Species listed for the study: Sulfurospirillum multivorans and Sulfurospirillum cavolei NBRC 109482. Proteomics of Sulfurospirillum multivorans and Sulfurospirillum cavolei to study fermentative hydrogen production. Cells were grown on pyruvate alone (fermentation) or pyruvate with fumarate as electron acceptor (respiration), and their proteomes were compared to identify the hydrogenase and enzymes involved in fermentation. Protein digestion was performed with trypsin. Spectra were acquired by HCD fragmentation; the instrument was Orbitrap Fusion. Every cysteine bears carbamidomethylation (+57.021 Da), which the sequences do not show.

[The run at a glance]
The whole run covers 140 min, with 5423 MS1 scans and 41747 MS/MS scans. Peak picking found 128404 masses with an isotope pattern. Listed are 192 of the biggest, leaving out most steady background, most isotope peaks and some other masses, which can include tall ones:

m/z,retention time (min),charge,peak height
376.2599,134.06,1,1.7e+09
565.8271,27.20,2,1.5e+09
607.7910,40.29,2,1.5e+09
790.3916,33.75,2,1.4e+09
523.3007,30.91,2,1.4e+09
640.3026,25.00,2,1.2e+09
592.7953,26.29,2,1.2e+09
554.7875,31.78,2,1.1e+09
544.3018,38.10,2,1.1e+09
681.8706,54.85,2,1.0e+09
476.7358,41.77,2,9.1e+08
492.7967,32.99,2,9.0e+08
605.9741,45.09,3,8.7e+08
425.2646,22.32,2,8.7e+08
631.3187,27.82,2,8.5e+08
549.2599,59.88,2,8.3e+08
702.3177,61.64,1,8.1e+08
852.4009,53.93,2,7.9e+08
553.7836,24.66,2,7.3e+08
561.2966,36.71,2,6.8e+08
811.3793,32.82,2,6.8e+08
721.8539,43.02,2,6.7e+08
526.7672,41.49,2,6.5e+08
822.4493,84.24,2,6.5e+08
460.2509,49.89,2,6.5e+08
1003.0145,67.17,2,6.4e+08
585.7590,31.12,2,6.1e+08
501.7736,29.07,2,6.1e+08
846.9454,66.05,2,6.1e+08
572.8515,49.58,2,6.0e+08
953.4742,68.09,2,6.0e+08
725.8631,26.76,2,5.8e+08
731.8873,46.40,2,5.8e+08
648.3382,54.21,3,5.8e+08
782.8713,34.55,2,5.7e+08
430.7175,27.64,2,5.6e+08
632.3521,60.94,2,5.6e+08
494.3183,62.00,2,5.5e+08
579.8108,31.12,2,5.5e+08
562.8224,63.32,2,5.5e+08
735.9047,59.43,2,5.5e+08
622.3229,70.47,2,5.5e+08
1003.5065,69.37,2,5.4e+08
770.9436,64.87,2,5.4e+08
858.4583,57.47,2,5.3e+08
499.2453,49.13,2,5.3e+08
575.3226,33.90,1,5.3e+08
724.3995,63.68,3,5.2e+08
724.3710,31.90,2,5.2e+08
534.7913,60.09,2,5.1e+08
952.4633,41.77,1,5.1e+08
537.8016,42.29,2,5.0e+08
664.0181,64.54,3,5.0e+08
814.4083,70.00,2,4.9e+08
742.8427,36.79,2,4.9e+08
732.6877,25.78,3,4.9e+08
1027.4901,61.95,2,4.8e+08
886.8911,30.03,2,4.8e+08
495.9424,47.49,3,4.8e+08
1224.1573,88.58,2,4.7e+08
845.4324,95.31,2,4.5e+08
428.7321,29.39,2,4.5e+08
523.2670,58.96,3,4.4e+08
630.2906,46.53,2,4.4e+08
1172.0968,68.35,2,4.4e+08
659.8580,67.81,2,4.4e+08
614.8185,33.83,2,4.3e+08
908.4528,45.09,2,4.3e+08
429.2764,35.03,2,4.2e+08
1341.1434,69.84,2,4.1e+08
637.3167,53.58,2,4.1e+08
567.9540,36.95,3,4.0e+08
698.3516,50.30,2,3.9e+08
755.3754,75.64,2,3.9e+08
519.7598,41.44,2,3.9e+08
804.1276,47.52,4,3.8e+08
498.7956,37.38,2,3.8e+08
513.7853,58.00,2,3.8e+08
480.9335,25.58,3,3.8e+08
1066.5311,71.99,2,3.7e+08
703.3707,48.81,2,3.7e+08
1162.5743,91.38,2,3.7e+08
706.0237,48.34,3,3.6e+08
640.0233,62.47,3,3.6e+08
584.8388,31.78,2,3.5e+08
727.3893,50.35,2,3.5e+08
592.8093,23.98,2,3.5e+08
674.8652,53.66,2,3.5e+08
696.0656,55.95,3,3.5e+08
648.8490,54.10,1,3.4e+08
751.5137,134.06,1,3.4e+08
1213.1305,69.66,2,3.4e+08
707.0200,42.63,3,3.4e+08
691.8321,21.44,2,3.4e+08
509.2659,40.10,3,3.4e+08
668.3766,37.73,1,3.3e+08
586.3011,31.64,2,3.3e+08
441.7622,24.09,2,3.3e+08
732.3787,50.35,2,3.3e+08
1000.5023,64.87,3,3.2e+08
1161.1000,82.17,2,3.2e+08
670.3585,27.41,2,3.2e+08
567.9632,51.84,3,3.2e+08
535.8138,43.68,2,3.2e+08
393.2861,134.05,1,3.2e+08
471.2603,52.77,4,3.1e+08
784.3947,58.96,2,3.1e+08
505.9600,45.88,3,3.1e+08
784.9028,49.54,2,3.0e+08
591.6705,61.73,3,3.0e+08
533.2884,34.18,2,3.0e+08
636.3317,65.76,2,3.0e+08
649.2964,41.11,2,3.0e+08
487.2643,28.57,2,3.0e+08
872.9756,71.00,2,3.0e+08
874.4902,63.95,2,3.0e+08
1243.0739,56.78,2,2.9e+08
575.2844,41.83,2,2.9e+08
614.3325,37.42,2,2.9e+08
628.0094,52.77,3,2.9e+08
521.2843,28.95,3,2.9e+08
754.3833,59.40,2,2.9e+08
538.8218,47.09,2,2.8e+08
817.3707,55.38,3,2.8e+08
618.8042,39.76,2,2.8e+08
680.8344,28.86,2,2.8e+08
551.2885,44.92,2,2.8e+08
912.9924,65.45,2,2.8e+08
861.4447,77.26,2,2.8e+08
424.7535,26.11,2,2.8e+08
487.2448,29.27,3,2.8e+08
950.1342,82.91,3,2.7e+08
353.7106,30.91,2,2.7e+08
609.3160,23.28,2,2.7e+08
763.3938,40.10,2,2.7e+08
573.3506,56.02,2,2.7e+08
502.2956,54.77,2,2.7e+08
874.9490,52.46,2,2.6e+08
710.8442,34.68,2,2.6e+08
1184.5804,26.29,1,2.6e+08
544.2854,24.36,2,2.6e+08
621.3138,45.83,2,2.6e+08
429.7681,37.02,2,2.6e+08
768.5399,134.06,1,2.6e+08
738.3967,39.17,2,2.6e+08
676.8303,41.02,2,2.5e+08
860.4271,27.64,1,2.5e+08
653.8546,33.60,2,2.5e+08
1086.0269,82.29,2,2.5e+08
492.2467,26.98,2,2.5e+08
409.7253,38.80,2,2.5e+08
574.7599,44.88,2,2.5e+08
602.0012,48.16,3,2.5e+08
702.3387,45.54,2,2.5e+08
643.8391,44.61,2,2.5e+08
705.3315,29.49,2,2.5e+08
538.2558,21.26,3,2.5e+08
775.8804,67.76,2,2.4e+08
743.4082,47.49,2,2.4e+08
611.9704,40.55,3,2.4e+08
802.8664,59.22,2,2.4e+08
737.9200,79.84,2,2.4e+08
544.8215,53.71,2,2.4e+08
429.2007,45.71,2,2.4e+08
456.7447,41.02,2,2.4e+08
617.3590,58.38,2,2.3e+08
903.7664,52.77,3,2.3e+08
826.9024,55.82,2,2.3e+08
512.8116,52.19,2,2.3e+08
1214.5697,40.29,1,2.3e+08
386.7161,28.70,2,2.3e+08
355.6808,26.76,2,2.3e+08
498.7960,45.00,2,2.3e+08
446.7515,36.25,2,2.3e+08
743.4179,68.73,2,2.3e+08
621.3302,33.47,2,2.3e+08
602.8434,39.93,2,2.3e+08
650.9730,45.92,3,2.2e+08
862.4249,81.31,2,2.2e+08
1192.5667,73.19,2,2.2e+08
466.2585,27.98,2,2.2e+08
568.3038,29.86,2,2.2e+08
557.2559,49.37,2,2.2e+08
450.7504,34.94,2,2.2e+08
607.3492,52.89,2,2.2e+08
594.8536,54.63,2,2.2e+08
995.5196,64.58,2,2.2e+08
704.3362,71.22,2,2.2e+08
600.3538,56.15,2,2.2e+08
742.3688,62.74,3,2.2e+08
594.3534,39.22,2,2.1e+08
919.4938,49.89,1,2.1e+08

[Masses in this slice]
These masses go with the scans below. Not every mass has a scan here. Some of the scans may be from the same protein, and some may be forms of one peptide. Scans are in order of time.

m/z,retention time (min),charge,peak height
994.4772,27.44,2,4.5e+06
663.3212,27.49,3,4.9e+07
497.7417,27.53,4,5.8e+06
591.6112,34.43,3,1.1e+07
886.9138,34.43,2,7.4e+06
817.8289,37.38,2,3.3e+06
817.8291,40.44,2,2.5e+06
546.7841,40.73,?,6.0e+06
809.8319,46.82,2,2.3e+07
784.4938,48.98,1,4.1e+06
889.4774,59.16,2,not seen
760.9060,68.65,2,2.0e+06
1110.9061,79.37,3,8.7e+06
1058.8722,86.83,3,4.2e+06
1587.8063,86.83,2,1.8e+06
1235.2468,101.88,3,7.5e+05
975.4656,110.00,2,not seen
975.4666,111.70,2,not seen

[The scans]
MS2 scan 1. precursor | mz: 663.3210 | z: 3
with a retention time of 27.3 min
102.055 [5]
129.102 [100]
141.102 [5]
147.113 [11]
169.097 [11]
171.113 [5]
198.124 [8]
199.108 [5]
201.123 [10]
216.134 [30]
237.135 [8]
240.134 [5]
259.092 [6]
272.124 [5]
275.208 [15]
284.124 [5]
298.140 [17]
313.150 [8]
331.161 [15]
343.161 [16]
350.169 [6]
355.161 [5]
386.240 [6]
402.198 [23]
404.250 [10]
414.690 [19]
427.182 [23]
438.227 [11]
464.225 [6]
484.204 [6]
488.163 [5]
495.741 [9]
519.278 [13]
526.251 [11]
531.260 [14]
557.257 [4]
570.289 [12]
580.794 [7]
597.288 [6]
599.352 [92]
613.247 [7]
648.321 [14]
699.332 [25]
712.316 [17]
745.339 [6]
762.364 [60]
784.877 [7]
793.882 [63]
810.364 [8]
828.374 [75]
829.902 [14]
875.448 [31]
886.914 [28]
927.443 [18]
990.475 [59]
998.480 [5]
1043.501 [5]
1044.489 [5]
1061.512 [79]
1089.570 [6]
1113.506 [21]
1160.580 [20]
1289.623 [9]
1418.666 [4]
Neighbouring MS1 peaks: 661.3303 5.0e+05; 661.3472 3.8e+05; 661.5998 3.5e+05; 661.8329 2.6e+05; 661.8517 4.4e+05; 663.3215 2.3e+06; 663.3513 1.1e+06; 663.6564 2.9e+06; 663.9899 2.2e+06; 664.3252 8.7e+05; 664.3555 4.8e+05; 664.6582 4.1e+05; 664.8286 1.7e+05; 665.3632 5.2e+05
Proposed peptide: SKDAPAEEVADINEDEKK (0.99)
What each peak is: y1-H2O+ at 129.102; y9+ at 1061.512; b8+ at 828.374; y14++ at 793.882; y6+ at 762.364; y8+ at 990.475; y7+ at 875.448; b2+ at 216.134; y16++ at 886.914; b7+ at 699.332; PAEE internal at 427.182; b4+ at 402.198; b11+ at 1113.506; y10+ at 1160.580; b8++ at 414.690; b9+ at 927.443; PAE internal at 298.140; DIN internal at 343.161; b3+ at 331.161; y2+ at 275.208; y5+ at 648.321; y9++ at 531.260; y4+ at 519.278; b6+ at 570.289; y7++ at 438.227; PAEEV internal at 526.251; y1+ at 147.113; AP internal at 169.097; y3+ at 404.250; y11+ at 1289.623; y8++ at 495.741; b3-H2O+ at 313.150; b2-H2O+ at 198.124; b8-H2O+ at 810.364; y10++ at 580.794; y14-H2O++ at 784.877; EE internal at 259.092; b9++ at 464.225; PAEEVA internal at 597.288; b7++ at 350.169; y6-NH3+ at 745.339; y3-H2O+ at 386.240; NEDE internal at 488.163; APA internal at 240.134; b2-NH3+ at 199.108; imm. E at 102.055; VA internal at 171.113; DAPA internal at 355.161; y9-NH3+ at 1044.489; AP-CO internal at 141.102; b10+ at 998.480; y9-H2O+ at 1043.501; DAP internal at 284.124; y12+ at 1418.666; b11++ at 557.257

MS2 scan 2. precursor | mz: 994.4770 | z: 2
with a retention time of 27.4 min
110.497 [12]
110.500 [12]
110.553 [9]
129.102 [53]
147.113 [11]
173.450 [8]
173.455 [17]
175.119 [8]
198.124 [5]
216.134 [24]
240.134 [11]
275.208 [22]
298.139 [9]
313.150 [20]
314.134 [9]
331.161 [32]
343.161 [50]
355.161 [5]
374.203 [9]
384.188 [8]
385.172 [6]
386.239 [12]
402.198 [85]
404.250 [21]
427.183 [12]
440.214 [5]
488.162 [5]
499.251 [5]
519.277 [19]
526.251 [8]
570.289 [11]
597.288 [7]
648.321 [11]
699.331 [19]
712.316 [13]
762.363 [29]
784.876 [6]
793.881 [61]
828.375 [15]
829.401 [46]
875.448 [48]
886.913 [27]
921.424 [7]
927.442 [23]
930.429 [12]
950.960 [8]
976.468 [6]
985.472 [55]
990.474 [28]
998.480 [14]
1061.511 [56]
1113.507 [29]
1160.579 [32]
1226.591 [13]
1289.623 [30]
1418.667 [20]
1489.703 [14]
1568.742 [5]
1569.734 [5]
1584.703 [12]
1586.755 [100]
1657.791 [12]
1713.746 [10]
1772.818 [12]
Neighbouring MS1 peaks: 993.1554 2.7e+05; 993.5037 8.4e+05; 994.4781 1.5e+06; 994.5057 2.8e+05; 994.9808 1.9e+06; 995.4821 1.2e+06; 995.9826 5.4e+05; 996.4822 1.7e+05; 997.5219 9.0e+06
Same neutral mass as scan 1, at another charge and at about the same time. Shared peaks include that scan's y7+, y8+, y9+, y10+, y11+, y12+, y14++ and y16++.
Proposed peptide: SKDAPAEEVADINEDEKK (0.99)
What each peak is: y14+ at 1586.755; b4+ at 402.198; y14++ at 793.881; y9+ at 1061.511; precursor-H2O++ at 985.472; y1-H2O+ at 129.102; DIN internal at 343.161; y7+ at 875.448; y15++ at 829.401; b3+ at 331.161; y10+ at 1160.579; y11+ at 1289.623; y6+ at 762.363; b11+ at 1113.507; y8+ at 990.474; y16++ at 886.913; b2+ at 216.134; b9+ at 927.442; y2+ at 275.208; y3+ at 404.250; b3-H2O+ at 313.150; y12+ at 1418.667; y4+ at 519.277; b7+ at 699.331; b8+ at 828.375; b10+ at 998.480; y13+ at 1489.703; b12+ at 1226.591; y3-H2O+ at 386.239; b15+ at 1584.703; PAEE internal at 427.183; y16+ at 1772.818; y15+ at 1657.791; b6+ at 570.289; y5+ at 648.321; APA internal at 240.134; y1+ at 147.113; b16+ at 1713.746; PAE internal at 298.139; a4+ at 374.203; b3-NH3+ at 314.134; PAEEV internal at 526.251; b4-H2O+ at 384.188; y17++ at 950.960; b17++ at 921.424; PAEEVA internal at 597.288; b4-NH3+ at 385.172; y14-H2O++ at 784.876; y14-NH3+ at 1569.734; b2-H2O+ at 198.124; b5+ at 499.251; DAPA internal at 355.161; y14-H2O+ at 1568.742; NEDE internal at 488.162

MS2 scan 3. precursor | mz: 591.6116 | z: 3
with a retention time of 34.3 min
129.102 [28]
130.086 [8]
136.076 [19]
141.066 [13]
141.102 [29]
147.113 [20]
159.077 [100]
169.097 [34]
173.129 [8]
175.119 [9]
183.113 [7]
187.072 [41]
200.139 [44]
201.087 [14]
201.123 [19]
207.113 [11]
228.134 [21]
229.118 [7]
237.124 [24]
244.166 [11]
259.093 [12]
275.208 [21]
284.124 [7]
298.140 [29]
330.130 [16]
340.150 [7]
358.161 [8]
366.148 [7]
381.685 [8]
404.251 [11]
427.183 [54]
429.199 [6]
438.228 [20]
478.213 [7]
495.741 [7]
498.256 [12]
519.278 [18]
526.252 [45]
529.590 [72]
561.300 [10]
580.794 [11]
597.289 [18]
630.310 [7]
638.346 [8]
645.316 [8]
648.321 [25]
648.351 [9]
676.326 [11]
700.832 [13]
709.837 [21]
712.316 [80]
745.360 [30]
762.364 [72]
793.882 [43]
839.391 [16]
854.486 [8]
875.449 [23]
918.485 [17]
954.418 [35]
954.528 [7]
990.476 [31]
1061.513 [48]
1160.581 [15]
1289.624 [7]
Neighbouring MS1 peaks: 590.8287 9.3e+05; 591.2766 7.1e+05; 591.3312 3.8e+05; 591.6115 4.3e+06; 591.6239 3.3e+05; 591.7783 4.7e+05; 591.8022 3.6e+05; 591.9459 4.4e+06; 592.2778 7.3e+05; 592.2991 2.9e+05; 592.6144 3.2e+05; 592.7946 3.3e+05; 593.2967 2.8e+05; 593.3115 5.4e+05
Relative to scan 2, this peptide measures about 215.13 Da lighter. Recurring here: scan 2's y5+, y6+, y7+, y8+, y9+, y10+, y11+ and y14++. Shifted by that mass: scan 2's b4+ to 187.072 (b2+ here), b5+ to 284.124 (b3+ here), b9+ to 712.316 (b7+ here).
Proposed peptide: DAPAEEVADINEDEKK (0.99)
What each peak is: a2+ at 159.077; b7+ at 712.316; y14+++ at 529.590; y6+ at 762.364; PAEE internal at 427.183; y9+ at 1061.513; PAEEV internal at 526.252; IN-CO internal at 200.139; y14++ at 793.882; b2+ at 187.072; AP internal at 169.097; y8+ at 990.476; y13++ at 745.360; PAE internal at 298.140; AP-CO internal at 141.102; y1-H2O+ at 129.102; y5+ at 648.321; y7+ at 875.449; y2+ at 275.208; y12++ at 709.837; IN internal at 228.134; y1+ at 147.113; y7++ at 438.228; EV-CO internal at 201.123; PAEEVA internal at 597.289; y4+ at 519.278; AEE internal at 330.130; y10+ at 1160.581; AE internal at 201.087; y12-H2O++ at 700.832; EE internal at 259.093; y3+ at 404.251; y10++ at 580.794; y11++ at 645.316; y6++ at 381.685; EEV internal at 358.161; y1-NH3+ at 130.086; y11+ at 1289.624; EV internal at 229.118; b3+ at 284.124; EEV-H2O internal at 340.150; y5-H2O+ at 630.310; y8++ at 495.741; AEEV internal at 429.199

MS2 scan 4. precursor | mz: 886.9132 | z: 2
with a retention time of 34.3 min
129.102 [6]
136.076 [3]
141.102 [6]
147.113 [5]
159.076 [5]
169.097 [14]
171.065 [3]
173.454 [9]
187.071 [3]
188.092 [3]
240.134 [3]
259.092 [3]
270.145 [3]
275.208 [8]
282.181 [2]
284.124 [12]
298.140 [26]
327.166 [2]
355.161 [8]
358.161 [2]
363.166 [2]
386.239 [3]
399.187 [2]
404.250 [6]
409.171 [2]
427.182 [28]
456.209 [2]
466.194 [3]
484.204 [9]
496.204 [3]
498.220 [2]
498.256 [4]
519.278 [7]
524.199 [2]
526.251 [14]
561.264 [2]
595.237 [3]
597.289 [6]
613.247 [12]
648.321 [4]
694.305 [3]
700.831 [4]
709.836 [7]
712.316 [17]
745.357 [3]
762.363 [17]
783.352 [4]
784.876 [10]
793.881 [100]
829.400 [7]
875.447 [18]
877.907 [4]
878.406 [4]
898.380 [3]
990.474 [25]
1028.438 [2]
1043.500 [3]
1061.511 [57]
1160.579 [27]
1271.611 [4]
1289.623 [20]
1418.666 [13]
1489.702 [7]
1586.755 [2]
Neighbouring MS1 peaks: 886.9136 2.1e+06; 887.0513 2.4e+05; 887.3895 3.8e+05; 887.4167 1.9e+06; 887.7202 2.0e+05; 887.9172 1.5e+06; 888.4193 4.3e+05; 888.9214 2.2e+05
The same neutral mass as scan 3, at another charge and at about the same time. The peaks in common include scan 3's y7+, y8+, y9+, y10+, y11+, y12++, y13++ and y14++.
Proposed peptide: DAPAEEVADINEDEKK (0.99)
What each peak is: y14++ at 793.881; y9+ at 1061.511; PAEE internal at 427.182; y10+ at 1160.579; PAE internal at 298.140; y8+ at 990.474; y11+ at 1289.623; y7+ at 875.447; y6+ at 762.363; b7+ at 712.316; AP internal at 169.097; PAEEV internal at 526.251; y12+ at 1418.666; b6+ at 613.247; b3+ at 284.124; y14-H2O++ at 784.876; b5+ at 484.204; b4+ at 355.161; y2+ at 275.208; y13+ at 1489.702; y15++ at 829.400; y4+ at 519.278; y12++ at 709.836; y1-H2O+ at 129.102; PAEEVA internal at 597.289; y3+ at 404.250; AP-CO internal at 141.102; y1+ at 147.113; a2+ at 159.076; precursor-NH3++ at 878.406; y11-H2O+ at 1271.611; y5+ at 648.321; b8+ at 783.352; y12-H2O++ at 700.831; precursor-H2O++ at 877.907; b2+ at 187.071; b9+ at 898.380; y13++ at 745.357; EE internal at 259.092; b7-H2O+ at 694.305; APA internal at 240.134; b5-H2O+ at 466.194; y3-H2O+ at 386.239; b6-H2O+ at 595.237; y9-H2O+ at 1043.500; EEV internal at 358.161; y14+ at 1586.755; a4+ at 327.166; a5+ at 456.209

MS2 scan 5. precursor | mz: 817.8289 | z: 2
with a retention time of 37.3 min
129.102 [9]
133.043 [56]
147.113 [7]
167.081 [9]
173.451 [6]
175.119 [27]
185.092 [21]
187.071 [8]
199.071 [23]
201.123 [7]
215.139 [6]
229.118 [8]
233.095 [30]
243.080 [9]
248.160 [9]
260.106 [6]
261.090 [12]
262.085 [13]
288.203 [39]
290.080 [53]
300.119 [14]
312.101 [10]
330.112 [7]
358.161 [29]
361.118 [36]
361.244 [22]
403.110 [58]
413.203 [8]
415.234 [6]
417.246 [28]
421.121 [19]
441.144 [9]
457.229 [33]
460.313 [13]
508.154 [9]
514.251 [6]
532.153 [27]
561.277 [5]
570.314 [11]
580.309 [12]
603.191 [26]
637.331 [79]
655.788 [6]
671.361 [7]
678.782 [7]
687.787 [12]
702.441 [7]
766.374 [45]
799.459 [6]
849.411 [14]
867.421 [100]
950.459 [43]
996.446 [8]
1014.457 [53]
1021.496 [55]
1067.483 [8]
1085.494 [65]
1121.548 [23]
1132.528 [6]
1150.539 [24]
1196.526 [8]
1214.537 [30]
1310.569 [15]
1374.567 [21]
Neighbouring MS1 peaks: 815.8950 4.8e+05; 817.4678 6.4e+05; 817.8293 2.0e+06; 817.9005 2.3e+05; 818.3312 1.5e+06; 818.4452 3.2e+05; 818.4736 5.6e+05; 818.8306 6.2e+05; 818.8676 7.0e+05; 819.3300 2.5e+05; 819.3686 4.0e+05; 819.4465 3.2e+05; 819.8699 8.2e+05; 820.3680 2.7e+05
Proposed peptide: EMCEAM(+15.99)TEGYEIR (0.99)
What each peak is: y7+ at 867.421; y5+ at 637.331; y9+ at 1085.494; b3-H2O+ at 403.110; imm. C(cam) at 133.043; y9-CH4SO+ at 1021.496; y8+ at 1014.457; CE internal at 290.080; y6+ at 766.374; y8-CH4SO+ at 950.459; y2+ at 288.203; CEA internal at 361.118; y10+ at 1214.537; a2+ at 233.095; y3+ at 417.246; y1+ at 175.119; b4-H2O+ at 532.153; b5-H2O+ at 603.191; y10-CH4SO+ at 1150.539; y11+ at 1374.567; b3+ at 421.121; y11-CH4SO+ at 1310.569; y7-H2O+ at 849.411; CE-CO internal at 262.085; y11++ at 687.787; b2+ at 261.090; y4+ at 580.309; CEAM(+15.99) internal at 508.154; b2-H2O+ at 243.080; y8-H2O+ at 996.446; EG internal at 187.071; y9-H2O+ at 1067.483; y10-H2O+ at 1196.526; y11-H2O++ at 678.782; y11-CH4SO++ at 655.788

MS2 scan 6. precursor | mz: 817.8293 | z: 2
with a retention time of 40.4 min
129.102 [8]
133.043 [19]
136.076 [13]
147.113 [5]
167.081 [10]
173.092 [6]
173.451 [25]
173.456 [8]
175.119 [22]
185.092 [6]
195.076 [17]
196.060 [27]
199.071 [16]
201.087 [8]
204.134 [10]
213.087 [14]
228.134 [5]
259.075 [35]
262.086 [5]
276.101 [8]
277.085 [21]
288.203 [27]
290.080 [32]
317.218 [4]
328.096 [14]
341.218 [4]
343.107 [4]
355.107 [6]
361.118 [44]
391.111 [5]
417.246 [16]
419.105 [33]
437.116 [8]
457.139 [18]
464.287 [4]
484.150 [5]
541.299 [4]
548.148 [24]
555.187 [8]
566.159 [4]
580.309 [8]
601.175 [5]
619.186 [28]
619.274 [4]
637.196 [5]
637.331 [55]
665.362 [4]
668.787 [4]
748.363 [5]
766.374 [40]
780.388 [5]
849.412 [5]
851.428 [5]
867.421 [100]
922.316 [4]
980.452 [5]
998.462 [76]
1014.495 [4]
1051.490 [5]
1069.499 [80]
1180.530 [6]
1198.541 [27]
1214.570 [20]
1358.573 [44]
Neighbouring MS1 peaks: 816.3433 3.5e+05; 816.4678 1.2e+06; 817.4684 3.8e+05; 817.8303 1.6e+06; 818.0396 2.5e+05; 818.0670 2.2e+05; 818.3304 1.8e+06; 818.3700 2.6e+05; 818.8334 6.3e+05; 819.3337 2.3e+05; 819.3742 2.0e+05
Same precursor as scan 5, but 3 min later. A modification may sit on another residue here, which would move the fragments between the two sites. The peaks in common include that scan's y1+, y2+, y3+, y4+, y5+, y6+ and y7+.
Proposed peptide: EM(+15.99)CEAMTEGYEIR (0.99)
What each peak is: y7+ at 867.421; y9+ at 1069.499; y8+ at 998.462; y5+ at 637.331; CEA internal at 361.118; y11+ at 1358.573; y6+ at 766.374; b2-H2O+ at 259.075; b3-H2O+ at 419.105; CE internal at 290.080; b5-H2O+ at 619.186; y10+ at 1198.541; y2+ at 288.203; b4-H2O+ at 548.148; y1+ at 175.119; b2+ at 277.085; imm. C(cam) at 133.043; y3+ at 417.246; b2-CH4SO+ at 213.087; imm. Y at 136.076; b3+ at 437.116; y4+ at 580.309; EA internal at 201.087; y10-H2O+ at 1180.530; EA-CO internal at 173.092; CE-CO internal at 262.086; b5+ at 637.196; y7-H2O+ at 849.412; y8-H2O+ at 980.452; y9-H2O+ at 1051.490; y6-H2O+ at 748.363; CEA-H2O internal at 343.107; b4+ at 566.159

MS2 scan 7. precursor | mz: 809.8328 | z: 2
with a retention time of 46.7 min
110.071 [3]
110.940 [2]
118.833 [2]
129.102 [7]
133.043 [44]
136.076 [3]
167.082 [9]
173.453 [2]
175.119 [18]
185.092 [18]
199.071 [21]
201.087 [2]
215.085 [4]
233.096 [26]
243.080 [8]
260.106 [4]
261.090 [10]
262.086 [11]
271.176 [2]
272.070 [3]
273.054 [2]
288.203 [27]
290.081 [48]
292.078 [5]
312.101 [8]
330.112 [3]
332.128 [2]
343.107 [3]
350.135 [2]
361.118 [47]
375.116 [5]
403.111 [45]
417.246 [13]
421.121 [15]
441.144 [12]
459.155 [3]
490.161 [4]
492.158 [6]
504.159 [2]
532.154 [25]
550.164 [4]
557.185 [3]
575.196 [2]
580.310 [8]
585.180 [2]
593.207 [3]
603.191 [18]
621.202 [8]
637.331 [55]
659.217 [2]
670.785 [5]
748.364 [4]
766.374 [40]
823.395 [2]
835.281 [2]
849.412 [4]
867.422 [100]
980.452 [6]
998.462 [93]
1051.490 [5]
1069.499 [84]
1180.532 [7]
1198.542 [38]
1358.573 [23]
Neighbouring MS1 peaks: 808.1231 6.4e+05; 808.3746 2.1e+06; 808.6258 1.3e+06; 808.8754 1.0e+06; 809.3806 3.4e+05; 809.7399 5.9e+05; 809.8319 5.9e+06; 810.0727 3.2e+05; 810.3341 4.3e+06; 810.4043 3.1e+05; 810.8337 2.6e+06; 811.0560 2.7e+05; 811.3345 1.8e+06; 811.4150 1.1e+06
Against scan 5, the neutral mass is about 15.99 Da lighter. Shared peaks include scan 5's b3+, y1+, y2+, y3+, y4+, y5+, y6+ and y7+. Moved by the same mass: scan 5's y8+ to 998.462, y9+ to 1069.499, y10+ to 1198.542, y11+ to 1358.573.
Proposed peptide: EMCEAMTEGYEIR (0.99)
What each peak is: y7+ at 867.422; y8+ at 998.462; y9+ at 1069.499; y5+ at 637.331; CE internal at 290.081; CEA internal at 361.118; b3-H2O+ at 403.111; imm. C(cam) at 133.043; y6+ at 766.374; y10+ at 1198.542; y2+ at 288.203; a2+ at 233.096; b4-H2O+ at 532.154; y11+ at 1358.573; y1+ at 175.119; b5-H2O+ at 603.191; b3+ at 421.121; y3+ at 417.246; CE-CO internal at 262.086; b2+ at 261.090; b2-H2O+ at 243.080; y4+ at 580.310; b5+ at 621.202; y10-H2O+ at 1180.532; y8-H2O+ at 980.452; MCEA internal at 492.158; y9-H2O+ at 1051.490; MC internal at 292.078; y11-H2O++ at 670.785; b4+ at 550.164; y6-H2O+ at 748.364; y7-H2O+ at 849.412; CEA-H2O internal at 343.107; a5+ at 593.207; CE-H2O internal at 272.070; imm. Y at 136.076; y2-NH3+ at 271.176; EGY internal at 350.135; b7-H2O+ at 835.281; EAM internal at 332.128; EA internal at 201.087

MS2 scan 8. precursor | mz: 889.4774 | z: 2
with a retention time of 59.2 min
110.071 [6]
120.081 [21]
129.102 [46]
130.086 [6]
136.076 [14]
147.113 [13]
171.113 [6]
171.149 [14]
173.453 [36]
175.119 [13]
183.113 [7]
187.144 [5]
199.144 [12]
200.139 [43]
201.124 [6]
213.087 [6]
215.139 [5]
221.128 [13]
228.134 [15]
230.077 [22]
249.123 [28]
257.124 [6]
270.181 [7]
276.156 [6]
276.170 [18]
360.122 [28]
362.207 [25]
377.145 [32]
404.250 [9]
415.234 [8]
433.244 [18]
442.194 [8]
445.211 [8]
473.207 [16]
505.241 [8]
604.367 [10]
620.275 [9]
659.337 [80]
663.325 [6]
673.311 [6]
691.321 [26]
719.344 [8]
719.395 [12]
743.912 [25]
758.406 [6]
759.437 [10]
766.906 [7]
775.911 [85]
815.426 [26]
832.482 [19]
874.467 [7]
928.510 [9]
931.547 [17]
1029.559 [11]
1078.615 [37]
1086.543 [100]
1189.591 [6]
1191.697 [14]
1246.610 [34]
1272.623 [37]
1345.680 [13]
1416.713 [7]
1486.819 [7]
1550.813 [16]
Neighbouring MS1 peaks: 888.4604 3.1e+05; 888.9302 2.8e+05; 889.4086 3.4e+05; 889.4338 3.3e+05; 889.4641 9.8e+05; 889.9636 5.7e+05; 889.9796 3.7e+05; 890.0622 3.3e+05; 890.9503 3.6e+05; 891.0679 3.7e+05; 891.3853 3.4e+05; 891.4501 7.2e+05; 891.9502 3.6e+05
Proposed peptide: NLPDM(+15.99)IFVIDTVKEK (0.99)
What each peak is: y13++ at 775.911; y1-H2O+ at 129.102; a2+ at 200.139; y9+ at 1078.615; PDM(+15.99) internal at 360.122; y13-CH4SO++ at 743.912; imm. F at 120.081; y7+ at 832.482; y8+ at 931.547; LPDM(+15.99) internal at 473.207; y13+ at 1550.813; b2+ at 228.134; y10+ at 1191.697; y1+ at 147.113; y6+ at 719.395; y5+ at 604.367; y3+ at 404.250; PDM(+15.99)IF internal at 620.275; PDM(+15.99)IFV internal at 719.344; y13-CH4SO+ at 1486.819; y13-H2O++ at 766.906; y1-NH3+ at 130.086; y2+ at 276.156

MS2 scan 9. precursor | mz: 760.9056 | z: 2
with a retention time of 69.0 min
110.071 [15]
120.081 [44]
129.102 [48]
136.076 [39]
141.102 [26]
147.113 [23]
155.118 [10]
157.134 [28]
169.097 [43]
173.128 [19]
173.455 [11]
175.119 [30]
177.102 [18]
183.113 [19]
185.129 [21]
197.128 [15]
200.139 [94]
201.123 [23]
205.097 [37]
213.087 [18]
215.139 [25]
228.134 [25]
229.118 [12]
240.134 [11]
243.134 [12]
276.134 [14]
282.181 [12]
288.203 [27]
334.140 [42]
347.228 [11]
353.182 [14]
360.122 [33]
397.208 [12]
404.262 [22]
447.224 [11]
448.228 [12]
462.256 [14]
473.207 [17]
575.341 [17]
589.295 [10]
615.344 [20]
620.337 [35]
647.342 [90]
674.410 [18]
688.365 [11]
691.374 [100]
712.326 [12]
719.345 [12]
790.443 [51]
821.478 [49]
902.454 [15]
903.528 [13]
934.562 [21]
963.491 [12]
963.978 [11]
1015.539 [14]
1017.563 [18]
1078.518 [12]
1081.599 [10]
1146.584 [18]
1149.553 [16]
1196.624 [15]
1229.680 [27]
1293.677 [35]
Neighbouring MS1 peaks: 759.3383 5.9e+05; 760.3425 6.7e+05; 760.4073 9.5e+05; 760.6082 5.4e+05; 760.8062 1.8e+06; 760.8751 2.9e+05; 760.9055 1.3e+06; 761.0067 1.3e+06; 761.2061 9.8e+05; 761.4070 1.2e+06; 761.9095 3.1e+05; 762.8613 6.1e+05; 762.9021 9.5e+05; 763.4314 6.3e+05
Compared with scan 8, the neutral mass is about 257.14 Da lighter. The peaks in common include scan 8's b2+ and y1+. Shifted by that mass: scan 8's y5+ to 347.228 (y3+ here), y6+ to 462.256 (y4+ here), y7+ to 575.341 (y5+ here), y8+ to 674.410 (y6+ here), y9+ to 821.478 (y7+ here).
Proposed peptide: NLPDM(+15.99)IFVIDTVK (0.99)
What each peak is: a2+ at 200.139; y11++ at 647.342; y7+ at 821.478; y1-H2O+ at 129.102; imm. F at 120.081; y11+ at 1293.677; PDM(+15.99) internal at 360.122; y11-CH4SO+ at 1229.680; b2+ at 228.134; y1+ at 147.113; y8+ at 934.562; y11-CH4SO++ at 615.344; y6+ at 674.410; y5+ at 575.341; LPDM(+15.99) internal at 473.207; y10+ at 1196.624; y4+ at 462.256; PDM(+15.99)IFV internal at 719.345; y3+ at 347.228; y9+ at 1081.599

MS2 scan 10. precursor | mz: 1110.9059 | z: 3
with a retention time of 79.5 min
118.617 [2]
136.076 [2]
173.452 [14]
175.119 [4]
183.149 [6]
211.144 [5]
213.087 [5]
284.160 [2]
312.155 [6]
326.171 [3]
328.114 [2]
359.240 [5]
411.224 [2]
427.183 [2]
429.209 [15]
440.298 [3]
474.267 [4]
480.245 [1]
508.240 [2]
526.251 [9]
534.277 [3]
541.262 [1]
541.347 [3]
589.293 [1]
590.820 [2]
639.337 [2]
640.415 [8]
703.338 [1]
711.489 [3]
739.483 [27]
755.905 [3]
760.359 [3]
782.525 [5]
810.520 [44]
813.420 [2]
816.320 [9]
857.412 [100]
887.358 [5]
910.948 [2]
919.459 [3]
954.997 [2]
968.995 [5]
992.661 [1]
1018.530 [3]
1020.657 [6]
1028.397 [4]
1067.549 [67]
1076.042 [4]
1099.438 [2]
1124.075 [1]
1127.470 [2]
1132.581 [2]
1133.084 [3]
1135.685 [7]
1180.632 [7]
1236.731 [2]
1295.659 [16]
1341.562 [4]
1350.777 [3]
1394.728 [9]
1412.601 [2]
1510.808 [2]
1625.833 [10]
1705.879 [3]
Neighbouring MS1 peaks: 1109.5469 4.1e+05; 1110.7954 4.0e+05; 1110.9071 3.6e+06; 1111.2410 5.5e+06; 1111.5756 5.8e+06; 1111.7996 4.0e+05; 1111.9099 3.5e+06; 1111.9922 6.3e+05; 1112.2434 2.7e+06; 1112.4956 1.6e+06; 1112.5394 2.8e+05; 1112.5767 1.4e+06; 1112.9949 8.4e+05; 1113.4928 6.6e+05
Proposed peptide: RLGITVVAPLDTNCDPDVVDLPIPGNDDAIR (0.99)
What each peak is: y8+ at 857.412; y10+ at 1067.549; b8+ at 810.520; b7+ at 739.483; y12+ at 1295.659; y8++ at 429.209; b15+ at 1625.833; y13+ at 1394.728; PDVVD internal at 526.251; b6+ at 640.415; y11+ at 1180.632; b11+ at 1135.685; PL-CO internal at 183.149; PDV internal at 312.155; b10+ at 1020.657; b18++ at 968.995; DP internal at 213.087; PL internal at 211.144; a8+ at 782.525; y3+ at 359.240; y4+ at 474.267; y1+ at 175.119; b20++ at 1076.042; a7+ at 711.489; PLD internal at 326.171; b21++ iso1 at 1133.084; y10++ at 534.277; y7+ at 760.359; b19++ at 1018.530; b17++ at 919.459; b14++ at 755.905; b13+ at 1350.777; y16+ at 1705.879; b4+ at 440.298; b5+ at 541.347; y17++ at 910.948; DPDV internal at 427.183; PDVV internal at 411.224; b12+ at 1236.731; b21++ at 1132.581; DPD internal at 328.114; PDVVDL internal at 639.337; y11++ at 590.820; b15++ at 813.420; b14+ at 1510.808; PLDTN internal at 541.262; b21-NH3++ at 1124.075; y6+ at 703.338; y5+ at 589.293; a10+ at 992.661

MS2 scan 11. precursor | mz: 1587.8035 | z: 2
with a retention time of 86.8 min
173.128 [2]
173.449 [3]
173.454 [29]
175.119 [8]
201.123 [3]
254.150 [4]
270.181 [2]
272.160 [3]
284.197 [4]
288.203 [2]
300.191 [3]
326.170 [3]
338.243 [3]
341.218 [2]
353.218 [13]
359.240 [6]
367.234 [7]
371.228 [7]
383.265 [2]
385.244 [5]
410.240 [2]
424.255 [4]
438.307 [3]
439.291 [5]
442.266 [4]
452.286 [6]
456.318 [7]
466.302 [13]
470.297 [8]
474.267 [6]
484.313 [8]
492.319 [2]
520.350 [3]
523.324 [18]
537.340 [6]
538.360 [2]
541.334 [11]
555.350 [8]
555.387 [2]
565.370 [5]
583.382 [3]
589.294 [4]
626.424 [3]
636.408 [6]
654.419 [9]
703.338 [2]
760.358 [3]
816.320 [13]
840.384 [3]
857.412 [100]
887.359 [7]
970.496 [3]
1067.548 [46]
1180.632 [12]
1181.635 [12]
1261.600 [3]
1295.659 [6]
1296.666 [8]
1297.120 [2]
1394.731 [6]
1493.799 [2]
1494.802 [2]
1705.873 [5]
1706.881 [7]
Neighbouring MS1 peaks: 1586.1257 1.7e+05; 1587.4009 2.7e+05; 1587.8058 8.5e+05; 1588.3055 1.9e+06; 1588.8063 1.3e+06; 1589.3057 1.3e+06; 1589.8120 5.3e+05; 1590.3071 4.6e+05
Against scan 10, the neutral mass is about 156.10 Da lighter. The peaks in common include scan 10's y6+, y7+, y8+, y10+, y11+, y12+, y13+ and y16+. Shifted by that mass: scan 10's b4+ to 284.197 (b3+ here), b5+ to 385.244 (b4+ here), b6+ to 484.313 (b5+ here), b7+ to 583.382 (b6+ here), b8+ to 654.419 (b7+ here).
Proposed peptide: LGITVVAPLDTNCDPDVVDLPIPGNDDAIR (0.99)
What each peak is: y8+ at 857.412; y10+ at 1067.548; b5-H2O+ at 466.302; y11+ iso1 at 1181.635; y11+ at 1180.632; b7+ at 654.419; y1+ at 175.119; y12+ iso1 at 1296.666; b5+ at 484.313; y16+ iso1 at 1706.881; a5+ at 456.318; b4-H2O+ at 367.234; GITV internal at 371.228; y12+ at 1295.659; b7-H2O+ at 636.408; y13+ at 1394.731; y4+ at 474.267; y3+ at 359.240; y16+ at 1705.873; b6-H2O+ at 565.370; b4+ at 385.244; b3+ at 284.197; GIT-H2O internal at 254.150; y5+ at 589.294; b6+ at 583.382; GIT internal at 272.160; a7+ at 626.424; y9+ at 970.496; TVV internal at 300.191; y8-NH3+ at 840.384; TV internal at 201.123; PLD internal at 326.170; y7+ at 760.358; a6+ at 555.387; y14+ iso1 at 1494.802; y14+ at 1493.799; y6+ at 703.338; y2+ at 288.203; TV-CO internal at 173.128; VVA internal at 270.181

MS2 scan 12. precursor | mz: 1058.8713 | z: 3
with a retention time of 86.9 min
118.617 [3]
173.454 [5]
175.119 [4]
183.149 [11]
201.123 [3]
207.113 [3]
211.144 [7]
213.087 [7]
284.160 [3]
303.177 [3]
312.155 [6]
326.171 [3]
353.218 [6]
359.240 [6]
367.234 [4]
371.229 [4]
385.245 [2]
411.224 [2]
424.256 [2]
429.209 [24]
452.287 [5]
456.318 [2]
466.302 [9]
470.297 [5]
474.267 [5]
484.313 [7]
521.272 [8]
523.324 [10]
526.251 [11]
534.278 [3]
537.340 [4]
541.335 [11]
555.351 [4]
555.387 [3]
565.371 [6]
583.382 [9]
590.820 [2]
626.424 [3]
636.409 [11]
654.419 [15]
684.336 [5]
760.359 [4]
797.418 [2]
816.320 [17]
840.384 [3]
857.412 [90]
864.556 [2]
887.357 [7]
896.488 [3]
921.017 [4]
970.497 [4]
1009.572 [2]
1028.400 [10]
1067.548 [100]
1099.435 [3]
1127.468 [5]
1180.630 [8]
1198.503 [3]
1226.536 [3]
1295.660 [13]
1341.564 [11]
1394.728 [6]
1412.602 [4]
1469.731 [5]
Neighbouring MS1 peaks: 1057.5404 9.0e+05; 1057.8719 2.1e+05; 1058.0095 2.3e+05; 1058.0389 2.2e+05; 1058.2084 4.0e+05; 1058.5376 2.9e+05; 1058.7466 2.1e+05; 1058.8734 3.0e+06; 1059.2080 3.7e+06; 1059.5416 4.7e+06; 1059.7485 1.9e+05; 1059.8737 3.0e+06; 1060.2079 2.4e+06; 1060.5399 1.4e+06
The same neutral mass as scan 11, in a different charge state and at about the same time. The peaks in common include that scan's y4+, y7+, y8+, y9+, y10+, y11+, y12+ and y13+.
Proposed peptide: LGITVVAPLDTNCDPDVVDLPIPGNDDAIR (0.99)
What each peak is: y10+ at 1067.548; y8+ at 857.412; y8++ at 429.209; b7+ at 654.419; y12+ at 1295.660; PL-CO internal at 183.149; PDVVD internal at 526.251; b7-H2O+ at 636.409; b6+ at 583.382; b5-H2O+ at 466.302; y11+ at 1180.630; DP internal at 213.087; PL internal at 211.144; b5+ at 484.313; PDV internal at 312.155; y3+ at 359.240; y13+ at 1394.728; b6-H2O+ at 565.371; y4+ at 474.267; b14+ at 1469.731; y7+ at 760.359; GITV internal at 371.229; y9+ at 970.497; y1+ at 175.119; b4-H2O+ at 367.234; y10++ at 534.278; a7+ at 626.424; TV internal at 201.123; PLD internal at 326.171; a6+ at 555.387; y8-NH3+ at 840.384; b4+ at 385.245; a5+ at 456.318; b9+ at 864.556; PDVV internal at 411.224; y11++ at 590.820

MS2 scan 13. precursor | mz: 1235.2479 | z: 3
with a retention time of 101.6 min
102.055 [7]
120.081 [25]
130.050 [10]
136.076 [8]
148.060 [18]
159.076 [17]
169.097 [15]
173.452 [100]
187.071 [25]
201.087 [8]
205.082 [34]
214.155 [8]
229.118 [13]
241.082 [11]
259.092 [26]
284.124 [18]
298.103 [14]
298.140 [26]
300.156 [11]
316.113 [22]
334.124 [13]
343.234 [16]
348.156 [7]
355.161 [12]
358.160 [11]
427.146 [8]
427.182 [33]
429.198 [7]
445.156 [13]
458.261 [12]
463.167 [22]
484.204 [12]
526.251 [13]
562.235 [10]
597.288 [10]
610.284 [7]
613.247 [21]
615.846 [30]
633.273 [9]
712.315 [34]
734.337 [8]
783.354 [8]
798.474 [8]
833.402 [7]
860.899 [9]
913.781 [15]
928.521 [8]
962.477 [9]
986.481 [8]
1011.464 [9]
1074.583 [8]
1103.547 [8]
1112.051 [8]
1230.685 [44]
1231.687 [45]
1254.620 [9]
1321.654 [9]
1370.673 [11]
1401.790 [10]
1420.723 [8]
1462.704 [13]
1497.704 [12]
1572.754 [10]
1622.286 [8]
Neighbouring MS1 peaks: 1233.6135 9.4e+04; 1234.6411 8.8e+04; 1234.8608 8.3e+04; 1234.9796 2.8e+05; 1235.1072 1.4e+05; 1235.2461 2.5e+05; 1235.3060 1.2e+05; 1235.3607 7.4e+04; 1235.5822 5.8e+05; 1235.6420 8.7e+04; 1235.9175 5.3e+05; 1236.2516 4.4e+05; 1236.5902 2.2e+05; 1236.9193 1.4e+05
Relative to scan 3, this peptide measures about 1930.91 Da heavier. The peaks in common include scan 3's b2+, b3+ and b7+.
Proposed peptide: DAPAEEVADINEDEKKELIAEVVSEAEFAVEEGE (0.99)
What each peak is: b7+ at 712.315; y2+ at 205.082; PAEE internal at 427.182; PAE internal at 298.140; imm. F at 120.081; b2+ at 187.071; y3-H2O+ at 316.113; y4+ at 463.167; b6+ at 613.247; b3+ at 284.124; y1+ at 148.060; a2+ at 159.076; PAEEV internal at 526.251; y3+ at 334.124; y4-H2O+ at 445.156; b27++ at 1462.704; b4+ at 355.161; b5+ at 484.204; EEV internal at 358.160; EVA internal at 300.156; PAEEVA internal at 597.288; y5+ at 562.235; y1-H2O+ at 130.050; y6+ at 633.273; b23++ at 1254.620; b10+ at 1011.464; b8+ at 783.354; AEEV internal at 429.198; AEF internal at 348.156; imm. E at 102.055

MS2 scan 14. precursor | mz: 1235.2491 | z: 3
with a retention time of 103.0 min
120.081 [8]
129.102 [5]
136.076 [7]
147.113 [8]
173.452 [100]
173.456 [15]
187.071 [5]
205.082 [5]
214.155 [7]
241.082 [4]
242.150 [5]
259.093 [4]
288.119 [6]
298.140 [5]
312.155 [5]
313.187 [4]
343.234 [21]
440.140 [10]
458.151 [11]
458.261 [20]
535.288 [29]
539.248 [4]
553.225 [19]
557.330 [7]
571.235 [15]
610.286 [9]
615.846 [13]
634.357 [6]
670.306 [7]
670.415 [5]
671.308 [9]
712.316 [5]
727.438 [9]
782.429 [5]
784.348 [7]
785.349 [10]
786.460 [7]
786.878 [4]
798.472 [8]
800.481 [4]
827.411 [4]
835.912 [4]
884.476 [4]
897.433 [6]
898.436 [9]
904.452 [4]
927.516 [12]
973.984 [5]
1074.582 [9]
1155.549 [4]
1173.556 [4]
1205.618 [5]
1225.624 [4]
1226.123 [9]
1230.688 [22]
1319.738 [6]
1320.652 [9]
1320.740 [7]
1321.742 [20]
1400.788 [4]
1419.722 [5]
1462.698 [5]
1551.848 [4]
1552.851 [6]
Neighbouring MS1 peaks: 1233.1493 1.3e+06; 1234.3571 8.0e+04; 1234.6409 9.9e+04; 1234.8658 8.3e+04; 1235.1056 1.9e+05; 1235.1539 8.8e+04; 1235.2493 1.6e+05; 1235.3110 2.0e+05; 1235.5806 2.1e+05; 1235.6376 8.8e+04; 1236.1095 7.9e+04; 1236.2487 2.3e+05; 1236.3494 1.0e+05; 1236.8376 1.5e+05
Same precursor as scan 13. Recurring here: scan 13's b2+, b7+, b27++ and y2+.
Proposed peptide: DAPAEEVADINEDEKKELIAEVVSEAEFAVEEGE (0.60)
What each peak is: imm. F at 120.081; b7+ at 712.316; b2+ at 187.071; y2+ at 205.082; b27++ at 1462.698; b21++ at 1155.549

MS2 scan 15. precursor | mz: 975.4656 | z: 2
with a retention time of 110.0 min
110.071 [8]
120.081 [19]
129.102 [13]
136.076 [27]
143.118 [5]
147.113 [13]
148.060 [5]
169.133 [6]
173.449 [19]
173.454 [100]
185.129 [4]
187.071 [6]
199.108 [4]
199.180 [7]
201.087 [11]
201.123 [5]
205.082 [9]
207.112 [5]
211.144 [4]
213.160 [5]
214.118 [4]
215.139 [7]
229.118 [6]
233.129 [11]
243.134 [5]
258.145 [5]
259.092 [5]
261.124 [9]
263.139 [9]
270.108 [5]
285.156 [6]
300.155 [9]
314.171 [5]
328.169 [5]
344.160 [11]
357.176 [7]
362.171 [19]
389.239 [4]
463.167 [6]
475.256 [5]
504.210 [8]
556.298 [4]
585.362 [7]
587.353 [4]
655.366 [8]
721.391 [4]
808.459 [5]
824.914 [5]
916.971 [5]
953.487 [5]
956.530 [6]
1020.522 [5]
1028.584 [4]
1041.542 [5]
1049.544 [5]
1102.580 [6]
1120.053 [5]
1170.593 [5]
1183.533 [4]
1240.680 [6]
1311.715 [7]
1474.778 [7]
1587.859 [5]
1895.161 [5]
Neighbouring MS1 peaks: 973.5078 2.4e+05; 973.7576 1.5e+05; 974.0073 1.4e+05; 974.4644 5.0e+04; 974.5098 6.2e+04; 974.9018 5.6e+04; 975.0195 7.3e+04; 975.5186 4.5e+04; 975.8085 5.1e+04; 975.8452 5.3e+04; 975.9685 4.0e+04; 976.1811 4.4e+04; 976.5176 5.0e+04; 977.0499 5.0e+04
Against scan 13, this peptide measures about 1753.81 Da lighter. Recurring here: scan 13's y1+, y2+ and y4+.
Proposed peptide: ELIAEVVSEAEFAVEEGE (0.90)
What each peak is: imm. F at 120.081; y2+ at 205.082; b6+ at 655.366; a2+ at 215.139; y2-H2O+ at 187.071; y4+ at 463.167; b11+ at 1170.593; b2+ at 243.134; b10+ at 1041.542; y1+ at 148.060; b5+ at 556.298

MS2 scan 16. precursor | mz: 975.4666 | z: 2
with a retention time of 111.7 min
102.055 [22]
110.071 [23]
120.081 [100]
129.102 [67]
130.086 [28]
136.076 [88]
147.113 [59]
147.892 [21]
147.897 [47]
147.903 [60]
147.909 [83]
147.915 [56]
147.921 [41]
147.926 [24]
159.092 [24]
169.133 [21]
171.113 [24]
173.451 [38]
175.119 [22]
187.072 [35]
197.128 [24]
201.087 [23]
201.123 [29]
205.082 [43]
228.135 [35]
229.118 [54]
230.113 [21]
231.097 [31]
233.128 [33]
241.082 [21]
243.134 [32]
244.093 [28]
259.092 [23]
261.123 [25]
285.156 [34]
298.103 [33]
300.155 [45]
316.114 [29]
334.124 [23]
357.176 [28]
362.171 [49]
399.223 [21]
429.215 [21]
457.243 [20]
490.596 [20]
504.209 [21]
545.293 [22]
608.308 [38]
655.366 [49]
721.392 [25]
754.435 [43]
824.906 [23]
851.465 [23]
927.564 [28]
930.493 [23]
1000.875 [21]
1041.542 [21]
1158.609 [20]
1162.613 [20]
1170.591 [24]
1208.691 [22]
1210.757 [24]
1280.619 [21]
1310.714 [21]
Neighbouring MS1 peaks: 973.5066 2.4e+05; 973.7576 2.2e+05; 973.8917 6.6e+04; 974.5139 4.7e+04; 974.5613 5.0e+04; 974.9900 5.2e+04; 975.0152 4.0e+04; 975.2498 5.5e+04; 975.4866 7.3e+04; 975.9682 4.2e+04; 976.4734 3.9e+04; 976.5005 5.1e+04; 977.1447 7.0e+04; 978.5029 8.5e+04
The same precursor as scan 15, but 2 min later. The peaks in common include that scan's b2+, b6+, b10+, b11+ and y2+.
Proposed peptide: ELIAEVVSEAEFAVEEGE (0.90)
What each peak is: imm. F at 120.081; b6+ at 655.366; b7+ at 754.435; y2+ at 205.082; y2-H2O+ at 187.072; b2+ at 243.134; y3-H2O+ at 316.114; b11+ at 1170.591; y3+ at 334.124; a1+ at 102.055; b10+ at 1041.542

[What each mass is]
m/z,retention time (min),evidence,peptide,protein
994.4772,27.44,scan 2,SKDAPAEEVADINEDEKK,rpsB
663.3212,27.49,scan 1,SKDAPAEEVADINEDEKK,rpsB
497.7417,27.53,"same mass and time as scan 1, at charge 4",SKDAPAEEVADINEDEKK,rpsB
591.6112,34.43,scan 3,DAPAEEVADINEDEKK,rpsB
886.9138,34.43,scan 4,DAPAEEVADINEDEKK,rpsB
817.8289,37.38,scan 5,EMCEAM(+15.99)TEGYEIR,rpsB
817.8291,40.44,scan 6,EM(+15.99)CEAMTEGYEIR,rpsB
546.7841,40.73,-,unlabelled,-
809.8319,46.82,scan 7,EMCEAMTEGYEIR,rpsB
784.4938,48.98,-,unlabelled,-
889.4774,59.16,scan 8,NLPDM(+15.99)IFVIDTVKEK,rpsB
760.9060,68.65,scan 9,NLPDM(+15.99)IFVIDTVK,rpsB
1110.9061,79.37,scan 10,RLGITVVAPLDTNCDPDVVDLPIPGNDDAIR,rpsB
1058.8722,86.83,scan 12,LGITVVAPLDTNCDPDVVDLPIPGNDDAIR,rpsB
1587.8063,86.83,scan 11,LGITVVAPLDTNCDPDVVDLPIPGNDDAIR,rpsB
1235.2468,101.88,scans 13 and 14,DAPAEEVADINEDEKKELIAEVVSEAEFAVEEGE,rpsB
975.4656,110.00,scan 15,ELIAEVVSEAEFAVEEGE,rpsB
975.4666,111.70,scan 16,ELIAEVVSEAEFAVEEGE,rpsB

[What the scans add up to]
- Scans 1, 2, 3, 4, 5, 6, 7, 8, 9, 10, 11, 12, 13, 15 and 16: 9 peptides of Small ribosomal subunit protein uS2 (rpsB, A0AA86AL40). These scans cover residues 154-168, 176-206 and 214-262 of its 262 residues. Scan 14 may belong here too.